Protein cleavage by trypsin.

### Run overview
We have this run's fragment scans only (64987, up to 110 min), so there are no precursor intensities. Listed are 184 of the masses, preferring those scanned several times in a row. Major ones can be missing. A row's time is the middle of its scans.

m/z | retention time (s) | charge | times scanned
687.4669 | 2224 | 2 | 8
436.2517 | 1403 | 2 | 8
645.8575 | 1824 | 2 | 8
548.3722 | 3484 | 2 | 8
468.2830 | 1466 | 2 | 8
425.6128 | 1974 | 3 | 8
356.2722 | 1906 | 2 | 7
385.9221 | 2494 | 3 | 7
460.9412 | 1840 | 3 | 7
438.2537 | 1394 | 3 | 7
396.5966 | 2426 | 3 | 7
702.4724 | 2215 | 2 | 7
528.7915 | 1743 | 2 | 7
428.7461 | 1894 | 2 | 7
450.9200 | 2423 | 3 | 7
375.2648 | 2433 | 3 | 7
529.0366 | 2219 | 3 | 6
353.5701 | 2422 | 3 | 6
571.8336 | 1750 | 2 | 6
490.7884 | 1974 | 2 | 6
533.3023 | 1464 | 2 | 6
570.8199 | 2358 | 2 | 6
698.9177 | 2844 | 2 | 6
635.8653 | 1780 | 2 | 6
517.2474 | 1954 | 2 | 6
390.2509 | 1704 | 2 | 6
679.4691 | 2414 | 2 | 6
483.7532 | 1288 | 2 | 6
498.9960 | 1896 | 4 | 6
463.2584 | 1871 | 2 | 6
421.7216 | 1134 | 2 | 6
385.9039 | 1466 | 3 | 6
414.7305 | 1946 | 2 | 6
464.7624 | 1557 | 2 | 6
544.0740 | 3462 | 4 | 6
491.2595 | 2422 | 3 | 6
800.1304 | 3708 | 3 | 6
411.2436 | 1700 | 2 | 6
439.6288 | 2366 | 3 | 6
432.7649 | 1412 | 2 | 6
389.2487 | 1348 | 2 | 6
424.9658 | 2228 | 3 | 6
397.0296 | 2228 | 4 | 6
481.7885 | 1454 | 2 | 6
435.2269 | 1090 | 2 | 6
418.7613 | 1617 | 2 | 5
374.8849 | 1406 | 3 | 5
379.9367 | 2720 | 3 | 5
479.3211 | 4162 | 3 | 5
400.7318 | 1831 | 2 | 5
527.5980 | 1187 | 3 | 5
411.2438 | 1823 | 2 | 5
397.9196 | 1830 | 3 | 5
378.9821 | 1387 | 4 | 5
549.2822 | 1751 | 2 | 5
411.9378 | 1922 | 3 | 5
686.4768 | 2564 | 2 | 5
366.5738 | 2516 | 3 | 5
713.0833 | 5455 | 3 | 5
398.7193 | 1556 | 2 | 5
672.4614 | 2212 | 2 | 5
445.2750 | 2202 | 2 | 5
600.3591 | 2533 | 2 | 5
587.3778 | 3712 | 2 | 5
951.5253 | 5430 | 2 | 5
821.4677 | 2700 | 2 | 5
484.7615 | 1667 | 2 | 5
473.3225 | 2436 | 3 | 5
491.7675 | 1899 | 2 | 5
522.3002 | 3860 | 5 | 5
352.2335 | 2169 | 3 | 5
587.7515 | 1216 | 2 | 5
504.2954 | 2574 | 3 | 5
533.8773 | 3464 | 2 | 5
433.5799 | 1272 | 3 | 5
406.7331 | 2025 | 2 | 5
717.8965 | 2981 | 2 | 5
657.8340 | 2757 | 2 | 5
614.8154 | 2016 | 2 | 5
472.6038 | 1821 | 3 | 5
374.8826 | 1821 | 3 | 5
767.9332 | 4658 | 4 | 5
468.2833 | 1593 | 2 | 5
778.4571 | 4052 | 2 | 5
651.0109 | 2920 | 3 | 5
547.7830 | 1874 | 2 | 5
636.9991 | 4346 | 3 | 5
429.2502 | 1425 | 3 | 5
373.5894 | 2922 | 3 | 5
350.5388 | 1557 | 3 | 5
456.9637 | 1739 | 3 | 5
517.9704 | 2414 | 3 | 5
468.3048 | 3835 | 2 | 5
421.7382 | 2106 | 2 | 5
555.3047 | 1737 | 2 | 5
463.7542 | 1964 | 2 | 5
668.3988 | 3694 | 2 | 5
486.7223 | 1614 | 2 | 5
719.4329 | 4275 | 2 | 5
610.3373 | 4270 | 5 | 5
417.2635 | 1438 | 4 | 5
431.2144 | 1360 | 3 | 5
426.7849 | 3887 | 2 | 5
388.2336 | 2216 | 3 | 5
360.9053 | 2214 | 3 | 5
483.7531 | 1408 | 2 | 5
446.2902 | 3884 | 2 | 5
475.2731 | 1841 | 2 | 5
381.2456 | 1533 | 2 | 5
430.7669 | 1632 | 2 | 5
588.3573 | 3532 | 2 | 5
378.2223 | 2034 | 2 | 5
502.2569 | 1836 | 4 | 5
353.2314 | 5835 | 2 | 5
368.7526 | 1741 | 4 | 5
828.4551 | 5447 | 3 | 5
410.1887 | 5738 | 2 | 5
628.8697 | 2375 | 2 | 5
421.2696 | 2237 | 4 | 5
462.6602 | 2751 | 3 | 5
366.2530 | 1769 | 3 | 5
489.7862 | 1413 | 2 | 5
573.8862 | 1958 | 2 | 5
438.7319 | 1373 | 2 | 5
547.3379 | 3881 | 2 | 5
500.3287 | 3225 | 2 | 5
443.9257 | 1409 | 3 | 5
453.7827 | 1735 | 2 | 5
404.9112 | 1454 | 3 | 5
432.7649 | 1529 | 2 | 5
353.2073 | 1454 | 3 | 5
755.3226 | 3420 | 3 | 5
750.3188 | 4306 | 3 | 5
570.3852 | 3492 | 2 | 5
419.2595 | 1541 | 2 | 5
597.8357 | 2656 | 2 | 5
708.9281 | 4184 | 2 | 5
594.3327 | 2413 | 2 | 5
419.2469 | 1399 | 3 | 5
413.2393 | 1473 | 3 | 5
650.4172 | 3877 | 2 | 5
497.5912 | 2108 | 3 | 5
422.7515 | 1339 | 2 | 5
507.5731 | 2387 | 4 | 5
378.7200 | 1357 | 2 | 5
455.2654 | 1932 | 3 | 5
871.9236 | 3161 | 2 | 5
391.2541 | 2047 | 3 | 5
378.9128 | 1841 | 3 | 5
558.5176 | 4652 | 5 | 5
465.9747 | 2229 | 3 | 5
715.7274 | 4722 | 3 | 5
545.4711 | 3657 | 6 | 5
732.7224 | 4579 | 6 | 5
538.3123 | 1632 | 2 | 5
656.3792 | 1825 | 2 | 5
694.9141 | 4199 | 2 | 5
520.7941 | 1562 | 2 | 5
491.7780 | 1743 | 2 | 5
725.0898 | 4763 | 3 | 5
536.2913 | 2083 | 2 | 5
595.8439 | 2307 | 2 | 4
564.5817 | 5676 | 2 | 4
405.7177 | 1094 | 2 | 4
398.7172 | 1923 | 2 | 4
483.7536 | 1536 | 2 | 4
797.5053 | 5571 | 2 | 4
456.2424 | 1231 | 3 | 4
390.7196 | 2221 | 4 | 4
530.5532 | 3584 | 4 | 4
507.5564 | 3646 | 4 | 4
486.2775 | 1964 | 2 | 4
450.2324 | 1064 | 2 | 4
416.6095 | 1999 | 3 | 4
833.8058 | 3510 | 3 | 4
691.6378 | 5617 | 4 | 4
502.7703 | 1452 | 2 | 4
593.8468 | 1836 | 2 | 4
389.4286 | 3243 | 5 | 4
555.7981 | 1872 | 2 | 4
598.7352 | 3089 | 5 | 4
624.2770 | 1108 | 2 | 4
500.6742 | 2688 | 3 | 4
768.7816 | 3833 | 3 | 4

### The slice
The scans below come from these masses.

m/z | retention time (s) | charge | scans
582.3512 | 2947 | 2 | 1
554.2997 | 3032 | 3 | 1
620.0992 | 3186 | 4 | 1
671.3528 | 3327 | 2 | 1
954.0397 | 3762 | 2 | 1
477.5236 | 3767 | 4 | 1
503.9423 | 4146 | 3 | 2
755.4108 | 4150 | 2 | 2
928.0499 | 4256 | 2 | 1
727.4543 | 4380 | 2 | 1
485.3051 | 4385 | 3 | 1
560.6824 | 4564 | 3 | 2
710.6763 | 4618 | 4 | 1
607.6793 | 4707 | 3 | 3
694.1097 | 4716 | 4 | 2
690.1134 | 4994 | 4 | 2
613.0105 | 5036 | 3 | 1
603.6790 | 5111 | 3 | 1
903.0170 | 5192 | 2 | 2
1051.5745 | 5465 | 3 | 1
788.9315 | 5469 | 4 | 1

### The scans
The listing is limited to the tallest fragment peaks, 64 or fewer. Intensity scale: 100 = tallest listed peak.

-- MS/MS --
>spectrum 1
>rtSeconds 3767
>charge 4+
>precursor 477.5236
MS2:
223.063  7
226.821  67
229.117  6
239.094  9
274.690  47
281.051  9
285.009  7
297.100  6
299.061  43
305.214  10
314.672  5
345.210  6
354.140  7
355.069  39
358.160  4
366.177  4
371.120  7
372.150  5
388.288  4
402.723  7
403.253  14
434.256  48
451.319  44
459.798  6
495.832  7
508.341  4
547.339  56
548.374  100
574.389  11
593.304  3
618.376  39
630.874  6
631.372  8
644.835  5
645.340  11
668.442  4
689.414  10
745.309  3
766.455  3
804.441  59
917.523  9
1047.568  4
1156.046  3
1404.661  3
Identified fragments:
451.319 → y1 +K(tmtpro)
548.374 → y2 +P
274.690 → y2++
434.256 → b1 +(tmtpro)-E
547.339 → b2 +I
618.376 → b3 +A
689.414 → b4 +A
804.441 → b5 +D
917.523 → b6 +L
229.117 → DL internal
358.160 → DLE internal
372.150 → EANG internal
305.214 → tag ion
Ranking:
1. (tmtpro)-EIAADLEANGAPK(tmtpro) [0.99]

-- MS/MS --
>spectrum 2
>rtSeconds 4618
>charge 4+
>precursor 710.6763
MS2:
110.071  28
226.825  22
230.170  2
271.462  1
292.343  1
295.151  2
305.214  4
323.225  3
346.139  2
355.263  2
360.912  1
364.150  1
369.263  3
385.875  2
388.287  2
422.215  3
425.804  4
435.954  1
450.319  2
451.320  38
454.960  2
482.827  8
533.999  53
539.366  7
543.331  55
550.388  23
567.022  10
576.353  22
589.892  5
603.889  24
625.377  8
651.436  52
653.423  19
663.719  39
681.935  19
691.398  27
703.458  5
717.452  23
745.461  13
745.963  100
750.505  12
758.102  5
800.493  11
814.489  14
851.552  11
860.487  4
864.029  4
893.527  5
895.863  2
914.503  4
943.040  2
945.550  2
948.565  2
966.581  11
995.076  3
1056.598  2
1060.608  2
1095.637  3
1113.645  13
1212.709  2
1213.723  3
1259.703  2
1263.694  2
Identified fragments:
451.320 → y1 +K(tmtpro)
550.388 → y2 +V
651.436 → y3 +T
750.505 → y4 +V
851.552 → y5 +T
966.581 → y6 +D
1113.645 → y7 +F
1212.709 → y8 +V
369.263 → b1++ +(tmtpro)-K(tmtpro)
425.804 → b2++ +L
482.827 → b3++ +N
539.366 → b4++ +L
603.889 → b5++ +E
653.423 → b6++ +V
681.935 → b7++ +G
717.452 → b8++ +A
745.963 → b9++ +G
814.489 → b10++ +H
543.331 → b10+++
864.029 → b11++ +V
576.353 → b11+++
625.377 → b12+++ +F
995.076 → b13++ +D
663.719 → b13+++
948.565 → y6-H2O
1095.637 → y7-H2O
346.139 → FDT-H2O internal
364.150 → FDT internal
110.071 → imm. H
305.214 → tag ion
1213.723 → y8 13C
Ranking:
1. (tmtpro)-K(tmtpro)LNLEVGAGHVFDTVTVK(tmtpro) [0.99]

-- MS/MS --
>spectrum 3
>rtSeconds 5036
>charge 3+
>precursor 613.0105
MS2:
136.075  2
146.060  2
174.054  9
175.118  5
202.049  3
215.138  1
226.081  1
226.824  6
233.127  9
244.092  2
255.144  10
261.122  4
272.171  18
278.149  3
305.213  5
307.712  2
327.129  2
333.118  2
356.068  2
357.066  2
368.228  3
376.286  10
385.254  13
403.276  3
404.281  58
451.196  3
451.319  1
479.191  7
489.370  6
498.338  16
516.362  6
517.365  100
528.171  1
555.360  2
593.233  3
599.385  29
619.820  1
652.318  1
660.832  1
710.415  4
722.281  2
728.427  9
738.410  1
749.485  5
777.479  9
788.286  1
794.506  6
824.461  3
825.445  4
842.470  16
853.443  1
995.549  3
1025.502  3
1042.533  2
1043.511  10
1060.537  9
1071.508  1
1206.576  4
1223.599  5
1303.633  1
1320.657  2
Identified fragments:
175.118 → y1 +R
272.171 → y2 +P
385.254 → y3 +L
498.338 → y4 +I
599.385 → y5 +T
728.427 → y6 +E
842.470 → y7 +N
1060.537 → y8 +W(diox)
1223.599 → y9 +Y
1320.657 → y10 +P
660.832 → y10++
404.281 → b1 +(tmtpro)-V
517.365 → b2 +I
777.479 → b4 +PY
995.549 → b5 +W(diox)
255.144 → y2-NH3
368.228 → y3-NH3
710.415 → y6-H2O
824.461 → y7-H2O
825.445 → y7-NH3
1042.533 → y8-H2O
1043.511 → y8-NH3
1206.576 → y9-NH3
1303.633 → y10-NH3
652.318 → y10-NH3++
376.286 → a1
489.370 → a2
749.485 → a4
215.138 → TI internal
226.081 → NE-H2O internal
233.127 → PY-CO internal
244.092 → NE internal
261.122 → PY internal
333.118 → W(diox)N internal
479.191 → PYW(diox) internal
593.233 → PYW(diox)N internal
136.075 → imm. Y
305.213 → tag ion
Ranking:
1. (tmtpro)-VIPYW(diox)NETILPR [0.90]

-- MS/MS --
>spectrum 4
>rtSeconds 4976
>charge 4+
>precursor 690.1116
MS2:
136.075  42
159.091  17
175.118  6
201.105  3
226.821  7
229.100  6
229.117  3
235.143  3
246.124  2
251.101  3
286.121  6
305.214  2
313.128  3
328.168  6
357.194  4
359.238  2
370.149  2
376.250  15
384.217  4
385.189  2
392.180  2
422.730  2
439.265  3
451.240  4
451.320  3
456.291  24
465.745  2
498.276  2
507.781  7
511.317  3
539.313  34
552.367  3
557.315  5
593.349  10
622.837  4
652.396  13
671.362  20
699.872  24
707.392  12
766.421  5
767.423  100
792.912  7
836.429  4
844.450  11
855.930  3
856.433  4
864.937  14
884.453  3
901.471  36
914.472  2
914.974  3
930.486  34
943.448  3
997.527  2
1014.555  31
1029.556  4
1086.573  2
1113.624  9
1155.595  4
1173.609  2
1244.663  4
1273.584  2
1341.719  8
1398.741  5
Identified fragments:
175.118 → y1 +R
359.238 → y3 +AI
456.291 → y4 +P
593.349 → y5 +H
707.392 → y6 +N
844.450 → y7 +H
422.730 → y7++
901.471 → y8 +G
451.240 → y8++
1014.555 → y9 +L
507.781 → y9++
1113.624 → y10 +V
557.315 → y10++
1244.663 → y11 +M
622.837 → y11++
1341.719 → y12 +P
671.362 → y12++
1398.741 → y13 +G
699.872 → y13++
792.912 → y14++ +W
836.429 → y15++ +S
864.937 → y16++ +G
914.472 → y17++ +V
376.250 → b1 +(tmtpro)-A
539.313 → b2 +Y
652.396 → b3 +I
767.423 → b4 +D
930.486 → b5 +Y
1029.556 → b6 +V
1086.573 → b7 +G
1173.609 → b8 +S
439.265 → y4-NH3
884.453 → y8-NH3
997.527 → y9-NH3
855.930 → y16-H2O++
1155.595 → b8-H2O
511.317 → a2
201.105 → PM-CO internal
229.100 → PM internal
229.117 → ID internal
286.121 → GPM internal
328.168 → PMV internal
385.189 → GPMV internal
392.180 → YID internal
498.276 → PMVLG internal
136.075 → imm. Y
159.091 → imm. W
305.214 → tag ion
856.433 → y16-H2O++ 13C
914.974 → y17++ 13C
Ranking:
1. (tmtpro)-AYIDYVGSWGPMVLGHNHPAIR [0.99]

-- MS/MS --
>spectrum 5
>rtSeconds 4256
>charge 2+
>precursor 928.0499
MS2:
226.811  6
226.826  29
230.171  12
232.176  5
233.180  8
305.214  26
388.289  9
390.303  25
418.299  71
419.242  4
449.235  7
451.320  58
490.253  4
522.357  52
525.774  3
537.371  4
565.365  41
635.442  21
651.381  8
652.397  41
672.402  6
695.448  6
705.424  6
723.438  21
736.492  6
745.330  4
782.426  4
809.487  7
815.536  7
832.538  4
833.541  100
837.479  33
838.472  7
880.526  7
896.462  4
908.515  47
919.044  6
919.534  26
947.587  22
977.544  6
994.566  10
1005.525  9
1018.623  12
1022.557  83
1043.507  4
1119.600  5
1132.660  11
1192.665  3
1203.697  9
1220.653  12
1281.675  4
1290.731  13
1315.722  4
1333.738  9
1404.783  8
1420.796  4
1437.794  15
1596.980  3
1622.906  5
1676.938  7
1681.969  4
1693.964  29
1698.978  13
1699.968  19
Identified fragments:
451.320 → y1 +K(tmtpro)
522.357 → y2 +A
635.442 → y3 +L
736.492 → y4 +T
833.541 → y5 +P
947.587 → y6 +N
1018.623 → y7 +A
1132.660 → y8 +N
1203.697 → y9 +A
1290.731 → y10 +S
1437.794 → y11 +F
418.299 → b1 +(tmtpro)-I
565.365 → b2 +F
652.397 → b3 +S
723.438 → b4 +A
837.479 → b5 +N
908.515 → b6 +A
1022.557 → b7 +N
1119.600 → b8 +P
1220.653 → b9 +T
1333.738 → b10 +L
1404.783 → b11 +A
815.536 → y5-H2O
1420.796 → y11-NH3
705.424 → b4-H2O
1005.525 → b7-NH3
1315.722 → b10-H2O
390.303 → a1
537.371 → a2
809.487 → a5
880.526 → a6
994.566 → a7
1192.665 → a9
919.044 → parent-H2O++
919.534 → parent-NH3++
305.214 → tag ion
Ranking:
1. (tmtpro)-IFSANANPTLAK(tmtpro) [0.99]

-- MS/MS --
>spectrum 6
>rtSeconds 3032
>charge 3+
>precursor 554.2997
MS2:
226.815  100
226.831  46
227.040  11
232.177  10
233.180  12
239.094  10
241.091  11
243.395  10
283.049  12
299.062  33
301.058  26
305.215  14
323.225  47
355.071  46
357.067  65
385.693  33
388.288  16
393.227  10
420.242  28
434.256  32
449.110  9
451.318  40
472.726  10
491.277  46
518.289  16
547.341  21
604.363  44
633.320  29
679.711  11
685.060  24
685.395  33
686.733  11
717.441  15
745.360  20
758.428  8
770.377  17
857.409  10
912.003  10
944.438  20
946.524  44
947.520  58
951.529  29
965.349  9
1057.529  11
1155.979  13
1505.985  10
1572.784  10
Identified fragments:
518.289 → y4
633.320 → y5 +D
770.377 → y6 +H
385.693 → y6++
857.409 → y7 +S
944.438 → y8 +S
472.726 → y8++
1057.529 → y9 +L
420.242 → b1 +(tmtpro)-D
491.277 → b2 +A
604.363 → b3 +I
717.441 → b4 +L
305.215 → tag ion
Ranking:
1. (tmtpro)-DAILSSHDETLR [0.99]

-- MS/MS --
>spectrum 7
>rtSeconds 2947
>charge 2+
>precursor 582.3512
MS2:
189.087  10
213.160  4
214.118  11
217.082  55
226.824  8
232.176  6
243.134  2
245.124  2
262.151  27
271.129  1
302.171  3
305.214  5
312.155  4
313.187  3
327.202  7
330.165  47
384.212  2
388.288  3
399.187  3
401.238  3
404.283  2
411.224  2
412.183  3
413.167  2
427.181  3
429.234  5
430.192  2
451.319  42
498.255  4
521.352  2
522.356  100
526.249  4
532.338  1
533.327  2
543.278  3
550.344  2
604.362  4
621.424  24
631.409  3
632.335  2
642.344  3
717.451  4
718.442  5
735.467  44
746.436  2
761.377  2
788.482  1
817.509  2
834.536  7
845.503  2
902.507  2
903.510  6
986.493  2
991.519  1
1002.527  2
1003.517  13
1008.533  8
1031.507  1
Identified fragments:
451.319 → y1 +K(tmtpro)
522.356 → y2 +A
621.424 → y3 +V
735.467 → y4 +N
834.536 → y5 +V
217.082 → b2 +SE
330.165 → b3 +L
429.234 → b4 +V
543.278 → b5 +N
642.344 → b6 +V
718.442 → y4-NH3
817.509 → y5-NH3
312.155 → b3-H2O
411.224 → b4-H2O
526.249 → b5-NH3
189.087 → a2
302.171 → a3
401.238 → a4
213.160 → LV internal
214.118 → VN internal
243.134 → EL internal
313.187 → VNV internal
327.202 → LVN internal
305.214 → tag ion
Ranking:
1. SELVNVAK(tmtpro) [0.99]

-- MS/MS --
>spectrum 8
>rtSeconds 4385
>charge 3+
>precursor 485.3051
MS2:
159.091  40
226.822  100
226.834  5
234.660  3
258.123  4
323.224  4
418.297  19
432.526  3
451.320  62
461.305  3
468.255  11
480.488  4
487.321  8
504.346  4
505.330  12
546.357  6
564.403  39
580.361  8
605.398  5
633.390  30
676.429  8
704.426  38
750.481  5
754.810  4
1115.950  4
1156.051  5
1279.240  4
Identified fragments:
451.320 → y1 +K(tmtpro)
564.403 → y2 +L
750.481 → y3 +W
418.297 → b1 +(tmtpro)-I
505.330 → b2 +S
633.390 → b3 +Q
704.426 → b4 +A
487.321 → b2-H2O
605.398 → a3
676.429 → a4
258.123 → AW internal
159.091 → imm. W
Ranking:
1. (tmtpro)-ISQAWLK(tmtpro) [0.99]

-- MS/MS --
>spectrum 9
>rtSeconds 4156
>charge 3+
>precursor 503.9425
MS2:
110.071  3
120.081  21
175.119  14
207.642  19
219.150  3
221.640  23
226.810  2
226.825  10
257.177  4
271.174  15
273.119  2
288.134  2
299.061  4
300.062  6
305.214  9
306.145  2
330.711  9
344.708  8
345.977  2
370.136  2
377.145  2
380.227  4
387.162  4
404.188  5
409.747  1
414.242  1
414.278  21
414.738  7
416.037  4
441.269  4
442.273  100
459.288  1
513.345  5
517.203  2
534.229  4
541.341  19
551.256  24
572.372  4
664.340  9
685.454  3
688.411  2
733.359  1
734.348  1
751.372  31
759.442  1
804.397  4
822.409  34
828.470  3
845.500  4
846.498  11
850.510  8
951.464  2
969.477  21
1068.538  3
Identified fragments:
175.119 → y1 +R
404.188 → y3 +ND
551.256 → y4 +F
664.340 → y5 +L
751.372 → y6 +S
822.409 → y7 +A
969.477 → y8 +F
1068.538 → y9 +V
442.273 → b1 +(tmtpro)-H
221.640 → b1++
541.341 → b2 +V
271.174 → b2++
688.411 → b3 +F
344.708 → b3++
759.442 → b4 +A
380.227 → b4++
273.119 → y2-NH3
387.162 → y3-NH3
534.229 → y4-NH3
733.359 → y6-H2O
734.348 → y6-NH3
804.397 → y7-H2O
951.464 → y8-H2O
828.470 → b5-H2O
414.738 → b5-H2O++
414.278 → a1
513.345 → a2
288.134 → FAS-H2O internal
306.145 → FAS internal
377.145 → FND internal
110.071 → imm. H
120.081 → imm. F
305.214 → tag ion
Ranking:
1. (tmtpro)-HVFASLFNDR [0.99]

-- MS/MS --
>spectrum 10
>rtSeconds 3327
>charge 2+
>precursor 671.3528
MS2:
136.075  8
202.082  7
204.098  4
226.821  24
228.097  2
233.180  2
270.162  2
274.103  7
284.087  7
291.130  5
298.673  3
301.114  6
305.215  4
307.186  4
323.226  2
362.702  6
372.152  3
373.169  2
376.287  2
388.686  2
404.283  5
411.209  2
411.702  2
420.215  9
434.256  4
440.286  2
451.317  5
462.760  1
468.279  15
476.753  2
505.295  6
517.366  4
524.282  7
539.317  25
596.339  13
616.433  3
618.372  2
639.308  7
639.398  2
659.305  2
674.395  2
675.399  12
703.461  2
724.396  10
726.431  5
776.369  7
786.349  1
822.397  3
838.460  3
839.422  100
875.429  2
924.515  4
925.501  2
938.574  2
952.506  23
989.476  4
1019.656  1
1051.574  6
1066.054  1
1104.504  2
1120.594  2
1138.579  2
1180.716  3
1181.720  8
Identified fragments:
204.098 → y2 +NA
291.130 → y3 +S
468.279 → b1 +(tmtpro)-Y
539.317 → b2 +A
596.339 → b3 +G
724.396 → b4 +Q
839.422 → b5 +D
952.506 → b6 +I
1051.574 → b7 +V
274.103 → y3-NH3
373.169 → y4-NH3
822.397 → b5-NH3
1120.594 → b8-H2O
440.286 → a1
924.515 → a6
202.082 → SN internal
301.114 → GQD internal
372.152 → AGQD internal
136.075 → imm. Y
305.215 → tag ion
Ranking:
1. (tmtpro)-YAGQDIVSNA [0.99]

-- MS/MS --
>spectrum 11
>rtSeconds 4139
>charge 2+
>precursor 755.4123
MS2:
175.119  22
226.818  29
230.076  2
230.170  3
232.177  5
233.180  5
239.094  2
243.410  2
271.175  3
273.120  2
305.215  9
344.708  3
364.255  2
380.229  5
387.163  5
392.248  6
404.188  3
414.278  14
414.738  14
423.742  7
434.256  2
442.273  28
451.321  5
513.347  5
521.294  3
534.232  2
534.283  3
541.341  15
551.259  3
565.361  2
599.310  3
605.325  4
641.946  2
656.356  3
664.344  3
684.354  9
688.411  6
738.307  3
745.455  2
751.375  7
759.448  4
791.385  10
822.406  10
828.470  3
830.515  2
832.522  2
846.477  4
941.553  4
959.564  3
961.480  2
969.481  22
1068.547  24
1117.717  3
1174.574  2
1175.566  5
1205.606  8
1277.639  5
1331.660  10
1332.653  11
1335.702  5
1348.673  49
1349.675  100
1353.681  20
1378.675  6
Same neutral mass as scan 9, at another charge and at about the same time. Recurring here: that scan's y1, y3, y4, y5, y6, y7, y8 and y9.
Identified fragments:
175.119 → y1 +R
404.188 → y3 +ND
551.259 → y4 +F
664.344 → y5 +L
751.375 → y6 +S
822.406 → y7 +A
969.481 → y8 +F
1068.547 → y9 +V
442.273 → b1 +(tmtpro)-H
541.341 → b2 +V
688.411 → b3 +F
759.448 → b4 +A
846.477 → b5 +S
423.742 → b5++
959.564 → b6 +L
1335.702 → b9 +FND
273.120 → y2-NH3
387.163 → y3-NH3
534.232 → y4-NH3
828.470 → b5-H2O
414.738 → b5-H2O++
941.553 → b6-H2O
414.278 → a1
513.347 → a2
305.215 → tag ion
Ranking:
1. (tmtpro)-HVFASLFNDR [0.99]

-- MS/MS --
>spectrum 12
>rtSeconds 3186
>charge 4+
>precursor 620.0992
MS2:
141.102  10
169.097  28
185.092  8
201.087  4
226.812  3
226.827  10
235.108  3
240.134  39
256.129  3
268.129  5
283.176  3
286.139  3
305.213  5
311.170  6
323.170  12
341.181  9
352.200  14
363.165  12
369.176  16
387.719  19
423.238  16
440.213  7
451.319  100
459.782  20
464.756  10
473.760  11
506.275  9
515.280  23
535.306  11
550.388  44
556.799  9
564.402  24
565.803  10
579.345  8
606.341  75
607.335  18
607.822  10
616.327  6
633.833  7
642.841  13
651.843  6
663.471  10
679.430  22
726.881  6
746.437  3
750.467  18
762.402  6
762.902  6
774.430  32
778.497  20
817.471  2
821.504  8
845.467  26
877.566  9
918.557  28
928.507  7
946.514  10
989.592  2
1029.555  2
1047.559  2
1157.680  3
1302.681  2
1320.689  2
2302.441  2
Identified fragments:
451.319 → y1 +K(tmtpro)
550.388 → y2 +V
679.430 → y3 +E
750.467 → y4 +A
821.504 → y5 +A
918.557 → y6 +P
459.782 → y6++
989.592 → y7 +A
1157.680 → y9 +PA
579.345 → y9++
535.306 → b2 +(tmtpro)-ET
606.341 → b3 +A
774.430 → b5 +PA
845.467 → b6 +A
946.514 → b7 +T
1047.559 → b8 +T
1320.689 → b11 +TTA
928.507 → b7-H2O
1029.555 → b8-H2O
1302.681 → b11-H2O
746.437 → a5
817.471 → a6
141.102 → AP-CO internal
169.097 → AP internal
201.087 → AE internal
240.134 → APA internal
311.170 → APAA internal
341.181 → TAPA internal
369.176 → PAAE internal
305.213 → tag ion
Ranking:
1. (tmtpro)-ETAPAATTTTAPAAPAAEVK(tmtpro) [0.99]

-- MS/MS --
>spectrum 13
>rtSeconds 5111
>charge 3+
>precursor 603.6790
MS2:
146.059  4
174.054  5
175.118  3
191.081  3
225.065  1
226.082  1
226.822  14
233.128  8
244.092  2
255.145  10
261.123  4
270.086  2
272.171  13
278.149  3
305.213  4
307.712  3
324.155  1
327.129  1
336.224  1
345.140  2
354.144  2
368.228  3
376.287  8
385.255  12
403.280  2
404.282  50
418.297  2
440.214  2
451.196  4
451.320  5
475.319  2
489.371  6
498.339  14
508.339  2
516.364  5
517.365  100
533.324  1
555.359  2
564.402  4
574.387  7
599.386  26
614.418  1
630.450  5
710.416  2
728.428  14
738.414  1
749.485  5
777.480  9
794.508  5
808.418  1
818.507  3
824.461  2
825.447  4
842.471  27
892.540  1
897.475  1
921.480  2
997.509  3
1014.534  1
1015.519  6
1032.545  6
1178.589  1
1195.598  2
Compared with scan 3, the neutral mass is about 27.99 Da lighter. Shared peaks include that scan's b4, y1, y2, y3, y4, y5, y6 and y7. Moved by the same mass: scan 3's y8 to 1032.545, y9 to 1195.598.
Identified fragments:
175.118 → y1 +R
272.171 → y2 +P
385.255 → y3 +L
498.339 → y4 +I
599.386 → y5 +T
728.428 → y6 +E
842.471 → y7 +N
1032.545 → y8 +W(kyn)
1195.598 → y9 +Y
404.282 → b1 +(tmtpro)-V
517.365 → b2 +I
614.418 → b3 +P
777.480 → b4 +Y
255.145 → y2-NH3
368.228 → y3-NH3
710.416 → y6-H2O
824.461 → y7-H2O
825.447 → y7-NH3
1014.534 → y8-H2O
1015.519 → y8-NH3
1178.589 → y9-NH3
376.287 → a1
489.371 → a2
749.485 → a4
226.082 → NE-H2O internal
233.128 → PY-CO internal
244.092 → NE internal
261.123 → PY internal
327.129 → NET-H2O internal
345.140 → NET internal
354.144 → YW(kyn) internal
451.196 → PYW(kyn) internal
305.213 → tag ion
Ranking:
1. (tmtpro)-VIPYW(kyn)NETILPR [0.90]

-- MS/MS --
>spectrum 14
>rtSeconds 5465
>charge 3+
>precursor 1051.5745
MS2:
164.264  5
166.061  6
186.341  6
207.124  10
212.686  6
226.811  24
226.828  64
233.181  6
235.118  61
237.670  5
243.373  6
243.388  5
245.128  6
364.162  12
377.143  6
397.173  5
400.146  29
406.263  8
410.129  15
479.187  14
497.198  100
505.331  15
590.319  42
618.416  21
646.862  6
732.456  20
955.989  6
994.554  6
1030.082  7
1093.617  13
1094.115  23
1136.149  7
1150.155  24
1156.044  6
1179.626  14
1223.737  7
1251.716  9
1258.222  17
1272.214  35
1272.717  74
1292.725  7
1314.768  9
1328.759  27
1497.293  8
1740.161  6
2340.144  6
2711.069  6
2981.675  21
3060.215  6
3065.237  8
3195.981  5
Identified fragments:
400.146 → y3 +HED
497.198 → y4 +P
406.263 → b1 +(tmtpro)-T
505.331 → b2 +V
618.416 → b3 +I
732.456 → b4 +N
994.554 → b6 +FD
1179.626 → b8 +NA
1292.725 → b9 +I
1093.617 → b18++
1150.155 → b19++ +L
1272.214 → b21++ +PF
1328.759 → b22++ +I
479.187 → y4-H2O
364.162 → PHE internal
377.143 → NFD internal
1094.115 → b18++ 13C
1272.717 → b21++ 13C
Ranking:
1. (tmtpro)-TVINFDNAIIAAGSRPIQLPFIPHED [0.90]

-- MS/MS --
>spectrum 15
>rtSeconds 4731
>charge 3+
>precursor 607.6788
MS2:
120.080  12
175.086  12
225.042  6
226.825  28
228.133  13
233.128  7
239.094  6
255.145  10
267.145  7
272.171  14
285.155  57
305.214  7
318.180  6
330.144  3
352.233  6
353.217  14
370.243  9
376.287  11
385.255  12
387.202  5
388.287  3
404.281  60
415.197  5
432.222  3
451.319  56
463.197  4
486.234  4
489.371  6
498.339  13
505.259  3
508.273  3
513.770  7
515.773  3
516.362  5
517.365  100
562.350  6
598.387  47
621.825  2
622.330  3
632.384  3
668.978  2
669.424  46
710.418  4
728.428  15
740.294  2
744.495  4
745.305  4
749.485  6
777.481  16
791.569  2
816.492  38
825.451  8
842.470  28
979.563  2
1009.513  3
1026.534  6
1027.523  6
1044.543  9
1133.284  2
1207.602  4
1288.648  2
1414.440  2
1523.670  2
Relative to scan 13, the neutral mass is about 12.00 Da heavier. The peaks in common include scan 13's b1, b2, b4, y2, y3, y4, y6 and y7. Moved by the same mass: scan 13's y8 to 1044.543, y9 to 1207.602.
Identified fragments:
272.171 → y2 +PR
385.255 → y3 +L
498.339 → y4 +I
728.428 → y6 +ET
842.470 → y7 +N
1044.543 → y8 +W(ox)
1207.602 → y9 +Y
404.281 → b1 +(tmtpro)-V
517.365 → b2 +I
777.481 → b4 +PY
979.563 → b5 +W(ox)
255.145 → y2-NH3
710.418 → y6-H2O
825.451 → y7-NH3
1026.534 → y8-H2O
1027.523 → y8-NH3
513.770 → y8-H2O++
376.287 → a1
489.371 → a2
749.485 → a4
463.197 → PYW(ox) internal
305.214 → tag ion
Ranking:
1. (tmtpro)-VIPYW(ox)NETILPR [0.90]

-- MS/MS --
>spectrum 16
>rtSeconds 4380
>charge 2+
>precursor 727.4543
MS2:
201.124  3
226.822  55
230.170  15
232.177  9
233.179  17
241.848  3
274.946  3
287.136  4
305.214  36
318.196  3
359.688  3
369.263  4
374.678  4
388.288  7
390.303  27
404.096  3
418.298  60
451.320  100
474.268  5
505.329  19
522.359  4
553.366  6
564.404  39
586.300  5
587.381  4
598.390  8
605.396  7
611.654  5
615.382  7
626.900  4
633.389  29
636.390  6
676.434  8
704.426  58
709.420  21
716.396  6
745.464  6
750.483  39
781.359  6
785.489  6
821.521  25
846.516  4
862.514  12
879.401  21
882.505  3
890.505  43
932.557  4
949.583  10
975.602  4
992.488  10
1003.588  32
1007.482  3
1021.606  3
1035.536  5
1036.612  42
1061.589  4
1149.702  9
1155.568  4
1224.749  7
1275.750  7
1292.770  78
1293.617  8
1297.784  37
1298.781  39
The same neutral mass as scan 8, at another charge and at about the same time. Shared peaks include that scan's b1, b2, b3, b4, y1, y2 and y3.
Identified fragments:
451.320 → y1 +K(tmtpro)
564.404 → y2 +L
750.483 → y3 +W
821.521 → y4 +A
949.583 → y5 +Q
1036.612 → y6 +S
418.298 → b1 +(tmtpro)-I
505.329 → b2 +S
633.389 → b3 +Q
704.426 → b4 +A
890.505 → b5 +W
1003.588 → b6 +L
932.557 → y5-NH3
615.382 → b3-H2O
390.303 → a1
605.396 → a3
676.434 → a4
862.514 → a5
287.136 → SQA internal
305.214 → tag ion
Ranking:
1. (tmtpro)-ISQAWLK(tmtpro) [0.99]

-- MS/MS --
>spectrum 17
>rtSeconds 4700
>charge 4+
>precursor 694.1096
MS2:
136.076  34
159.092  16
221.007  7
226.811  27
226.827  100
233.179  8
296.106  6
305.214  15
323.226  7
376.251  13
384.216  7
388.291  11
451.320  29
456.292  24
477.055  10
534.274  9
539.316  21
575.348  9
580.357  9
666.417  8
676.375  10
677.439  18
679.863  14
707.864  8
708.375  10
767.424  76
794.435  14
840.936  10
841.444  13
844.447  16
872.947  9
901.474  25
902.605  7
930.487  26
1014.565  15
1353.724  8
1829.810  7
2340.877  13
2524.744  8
Relative to scan 4, the neutral mass is about 15.99 Da heavier. Shared peaks include scan 4's b1, b2, b4, b5, y4, y7, y8 and y9. Shifted by that mass, divided by the ion's charge: scan 4's y13++ to 707.864, y16++ to 872.947.
Identified fragments:
456.292 → y4
844.447 → y7 +HNH
901.474 → y8 +G
1014.565 → y9 +L
707.864 → y13++
534.274 → y14+++ +W
872.947 → y16++ +GS
376.251 → b1 +(tmtpro)-A
539.316 → b2 +Y
767.424 → b4 +ID
930.487 → b5 +Y
840.936 → y16-CH4SO++
136.076 → imm. Y
159.092 → imm. W
305.214 → tag ion
841.444 → y16-CH4SO++ 13C
Ranking:
1. (tmtpro)-AYIDYVGSWGPM(ox)VLGHNHPAIR [0.99]

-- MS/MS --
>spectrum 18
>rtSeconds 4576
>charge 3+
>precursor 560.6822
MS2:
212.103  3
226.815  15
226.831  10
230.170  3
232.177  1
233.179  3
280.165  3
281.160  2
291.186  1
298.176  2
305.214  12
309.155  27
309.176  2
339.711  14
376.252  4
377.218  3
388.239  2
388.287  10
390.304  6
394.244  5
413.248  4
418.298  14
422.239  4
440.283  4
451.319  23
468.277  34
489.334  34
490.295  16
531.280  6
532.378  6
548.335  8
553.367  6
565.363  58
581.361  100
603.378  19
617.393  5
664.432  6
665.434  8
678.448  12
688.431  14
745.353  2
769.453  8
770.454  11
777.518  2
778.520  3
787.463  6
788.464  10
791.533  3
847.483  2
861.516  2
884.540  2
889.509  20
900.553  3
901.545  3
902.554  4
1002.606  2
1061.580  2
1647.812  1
Identified fragments:
451.319 → y1 +K(tmtpro)
565.363 → y2 +N
678.448 → y3 +L
791.533 → y4 +L
468.277 → b1 +(tmtpro)-Y
581.361 → b2 +I
889.509 → b5 +PPN
548.335 → y2-NH3
440.283 → a1
553.367 → a2
861.516 → a5
212.103 → PN internal
309.155 → PPN internal
422.239 → IPPN internal
305.214 → tag ion
Ranking:
1. (tmtpro)-YIPPNLLNK(tmtpro) [0.99]
Probably mixed in: (tmtpro)-ANIPSILVNK(tmtpro) (3+), giving b2 490.295, b3 603.378, y3 664.432, y4 777.518, b5 787.463, b6 900.553

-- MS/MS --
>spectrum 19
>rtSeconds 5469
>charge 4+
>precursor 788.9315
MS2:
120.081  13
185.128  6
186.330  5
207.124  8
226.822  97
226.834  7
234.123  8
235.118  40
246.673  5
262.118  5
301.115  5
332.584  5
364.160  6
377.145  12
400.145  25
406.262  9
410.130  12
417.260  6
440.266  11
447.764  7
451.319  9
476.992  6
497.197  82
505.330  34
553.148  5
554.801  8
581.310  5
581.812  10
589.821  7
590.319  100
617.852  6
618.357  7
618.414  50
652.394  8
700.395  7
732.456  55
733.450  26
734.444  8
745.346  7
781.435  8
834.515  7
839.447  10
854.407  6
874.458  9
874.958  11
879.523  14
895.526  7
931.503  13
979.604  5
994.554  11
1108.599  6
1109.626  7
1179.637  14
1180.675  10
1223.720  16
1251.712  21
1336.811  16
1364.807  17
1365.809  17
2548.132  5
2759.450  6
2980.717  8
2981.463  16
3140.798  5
The same neutral mass as scan 14, at another charge and at about the same time. The peaks in common include that scan's b1, b2, b3, b4, b6, b8, y3 and y4.
Identified fragments:
400.145 → y3 +HED
497.197 → y4 +P
854.407 → y7 +PFI
874.458 → y16++
406.262 → b1 +(tmtpro)-T
505.330 → b2 +V
618.414 → b3 +I
732.456 → b4 +N
879.523 → b5 +F
994.554 → b6 +D
1108.599 → b7 +N
1179.637 → b8 +A
301.115 → DNA internal
364.160 → PHE internal
377.145 → NFD internal
120.081 → imm. F
874.958 → y16++ 13C
Ranking:
1. (tmtpro)-TVINFDNAIIAAGSRPIQLPFIPHED [0.90]

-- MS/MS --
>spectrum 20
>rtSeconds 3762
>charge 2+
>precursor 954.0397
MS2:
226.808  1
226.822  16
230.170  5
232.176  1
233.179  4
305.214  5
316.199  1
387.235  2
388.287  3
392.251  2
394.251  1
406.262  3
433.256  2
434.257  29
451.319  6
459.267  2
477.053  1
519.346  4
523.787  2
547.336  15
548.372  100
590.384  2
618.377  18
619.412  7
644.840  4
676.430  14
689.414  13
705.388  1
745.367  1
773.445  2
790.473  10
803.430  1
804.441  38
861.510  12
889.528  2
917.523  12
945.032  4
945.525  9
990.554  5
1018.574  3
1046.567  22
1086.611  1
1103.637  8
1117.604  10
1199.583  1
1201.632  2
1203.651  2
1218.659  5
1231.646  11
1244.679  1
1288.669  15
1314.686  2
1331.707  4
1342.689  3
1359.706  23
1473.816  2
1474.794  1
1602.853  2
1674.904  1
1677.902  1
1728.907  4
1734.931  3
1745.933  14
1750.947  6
The same neutral mass as scan 1, at another charge and at about the same time. Shared peaks include that scan's b1, b2, b3, b4, b5, b6, y1 and y2.
Identified fragments:
451.319 → y1 +K(tmtpro)
548.372 → y2 +P
619.412 → y3 +A
676.430 → y4 +G
790.473 → y5 +N
861.510 → y6 +A
990.554 → y7 +E
1103.637 → y8 +L
1218.659 → y9 +D
1473.816 → y12 +IAA
434.257 → b1 +(tmtpro)-E
547.336 → b2 +I
618.377 → b3 +A
689.414 → b4 +A
804.441 → b5 +D
917.523 → b6 +L
1046.567 → b7 +E
1117.604 → b8 +A
1231.646 → b9 +N
1288.669 → b10 +G
1359.706 → b11 +A
773.445 → y5-NH3
1086.611 → y8-NH3
1201.632 → y9-NH3
1342.689 → b11-NH3
406.262 → a1
519.346 → a2
590.384 → a3
889.528 → a6
1018.574 → a7
1203.651 → a9
1331.707 → a11
945.032 → parent-H2O++
945.525 → parent-NH3++
305.214 → tag ion
Ranking:
1. (tmtpro)-EIAADLEANGAPK(tmtpro) [0.99]

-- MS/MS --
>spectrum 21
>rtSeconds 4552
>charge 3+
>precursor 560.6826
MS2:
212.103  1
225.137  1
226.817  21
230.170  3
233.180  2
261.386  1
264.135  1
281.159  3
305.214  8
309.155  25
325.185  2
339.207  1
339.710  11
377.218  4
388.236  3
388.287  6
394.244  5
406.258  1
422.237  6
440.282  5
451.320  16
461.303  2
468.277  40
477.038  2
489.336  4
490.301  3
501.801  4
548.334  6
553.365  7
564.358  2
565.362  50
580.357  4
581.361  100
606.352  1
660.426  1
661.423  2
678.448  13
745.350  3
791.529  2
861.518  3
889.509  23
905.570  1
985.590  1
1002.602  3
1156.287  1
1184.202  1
Same precursor as scan 18 and at about the same time. The peaks in common include scan 18's b1, b2, b5, y1, y2, y3 and y4.
Identified fragments:
451.320 → y1 +K(tmtpro)
565.362 → y2 +N
678.448 → y3 +L
791.529 → y4 +L
905.570 → y5 +N
468.277 → b1 +(tmtpro)-Y
581.361 → b2 +I
889.509 → b5 +PPN
1002.602 → b6 +L
548.334 → y2-NH3
661.423 → y3-NH3
985.590 → y6-NH3
440.282 → a1
553.365 → a2
861.518 → a5
212.103 → PN internal
309.155 → PPN internal
325.185 → PNL internal
422.237 → IPPN internal
305.214 → tag ion
Ranking:
1. (tmtpro)-YIPPNLLNK(tmtpro) [0.99]

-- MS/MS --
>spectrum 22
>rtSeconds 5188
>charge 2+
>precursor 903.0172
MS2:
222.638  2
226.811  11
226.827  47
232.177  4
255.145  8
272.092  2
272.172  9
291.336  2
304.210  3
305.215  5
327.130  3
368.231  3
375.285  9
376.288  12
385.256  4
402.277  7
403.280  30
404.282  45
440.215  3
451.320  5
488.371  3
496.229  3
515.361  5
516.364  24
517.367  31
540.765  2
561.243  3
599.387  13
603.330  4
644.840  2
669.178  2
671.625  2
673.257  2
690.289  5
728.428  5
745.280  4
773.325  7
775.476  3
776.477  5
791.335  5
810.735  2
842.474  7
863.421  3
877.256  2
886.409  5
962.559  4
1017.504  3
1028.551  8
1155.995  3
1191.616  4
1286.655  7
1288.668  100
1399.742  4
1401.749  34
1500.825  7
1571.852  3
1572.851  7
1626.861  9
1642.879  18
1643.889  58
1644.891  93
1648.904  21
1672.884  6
Against scan 13, this peptide measures about 4.00 Da lighter. Recurring here: that scan's b1, b2, y2, y3, y5, y6 and y7. Shifted by that mass: that scan's y8 to 1028.551, y9 to 1191.616.
Identified fragments:
272.172 → y2 +PR
385.256 → y3 +L
599.387 → y5 +TI
728.428 → y6 +E
842.474 → y7 +N
1028.551 → y8 +W
1191.616 → y9 +Y
1288.668 → y10 +P
644.840 → y10++
1401.749 → y11 +I
404.282 → b1 +(tmtpro)-V
517.367 → b2 +I
255.145 → y2-NH3
368.231 → y3-NH3
376.288 → a1
561.243 → PYWN internal
690.289 → PYWNE internal
791.335 → PYWNET internal
305.215 → tag ion
Ranking:
1. (tmtpro)-VIPYWNETILPR [0.99]

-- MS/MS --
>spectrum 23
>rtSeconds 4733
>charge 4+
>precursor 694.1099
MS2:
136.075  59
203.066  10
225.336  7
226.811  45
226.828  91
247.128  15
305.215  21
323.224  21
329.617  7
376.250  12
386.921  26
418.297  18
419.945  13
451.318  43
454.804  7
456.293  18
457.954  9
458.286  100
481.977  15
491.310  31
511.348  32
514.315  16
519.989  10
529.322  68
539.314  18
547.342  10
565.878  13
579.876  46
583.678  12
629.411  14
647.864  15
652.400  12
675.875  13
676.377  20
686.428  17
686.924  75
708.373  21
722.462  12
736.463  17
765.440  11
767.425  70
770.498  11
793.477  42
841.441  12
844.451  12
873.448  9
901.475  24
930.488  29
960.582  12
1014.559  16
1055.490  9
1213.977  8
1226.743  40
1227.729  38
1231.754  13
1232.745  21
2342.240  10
Same precursor as scan 17. Recurring here: scan 17's b1, b2, b4, b5, y4, y7, y8 and y9.
Identified fragments:
456.293 → y4
844.451 → y7 +HNH
901.475 → y8 +G
1014.559 → y9 +L
376.250 → b1 +(tmtpro)-A
539.314 → b2 +Y
652.400 → b3 +I
767.425 → b4 +D
930.488 → b5 +Y
136.075 → imm. Y
305.215 → tag ion
Ranking:
1. (tmtpro)-AYIDYVGSWGPM(ox)VLGHNHPAIR [0.90]

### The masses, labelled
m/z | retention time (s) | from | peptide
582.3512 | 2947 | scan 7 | SELVNVAK(tmtpro)
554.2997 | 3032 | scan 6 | (tmtpro)-DAILSSHDETLR
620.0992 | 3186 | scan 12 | (tmtpro)-ETAPAATTTTAPAAPAAEVK(tmtpro)
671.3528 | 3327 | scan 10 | (tmtpro)-YAGQDIVSNA
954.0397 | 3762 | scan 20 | (tmtpro)-EIAADLEANGAPK(tmtpro)
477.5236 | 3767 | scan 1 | (tmtpro)-EIAADLEANGAPK(tmtpro)
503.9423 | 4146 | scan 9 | (tmtpro)-HVFASLFNDR
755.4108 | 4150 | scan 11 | (tmtpro)-HVFASLFNDR
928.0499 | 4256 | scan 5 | (tmtpro)-IFSANANPTLAK(tmtpro)
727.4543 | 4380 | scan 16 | (tmtpro)-ISQAWLK(tmtpro)
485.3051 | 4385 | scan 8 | (tmtpro)-ISQAWLK(tmtpro)
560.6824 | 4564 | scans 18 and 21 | (tmtpro)-YIPPNLLNK(tmtpro)
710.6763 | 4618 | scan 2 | (tmtpro)-K(tmtpro)LNLEVGAGHVFDTVTVK(tmtpro)
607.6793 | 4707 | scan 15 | (tmtpro)-VIPYW(ox)NETILPR
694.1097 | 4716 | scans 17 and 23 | (tmtpro)-AYIDYVGSWGPM(ox)VLGHNHPAIR
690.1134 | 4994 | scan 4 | (tmtpro)-AYIDYVGSWGPMVLGHNHPAIR
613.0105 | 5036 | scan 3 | (tmtpro)-VIPYW(diox)NETILPR
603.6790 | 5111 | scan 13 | (tmtpro)-VIPYW(kyn)NETILPR
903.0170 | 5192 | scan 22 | (tmtpro)-VIPYWNETILPR
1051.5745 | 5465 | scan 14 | (tmtpro)-TVINFDNAIIAAGSRPIQLPFIPHED
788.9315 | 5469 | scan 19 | (tmtpro)-TVINFDNAIIAAGSRPIQLPFIPHED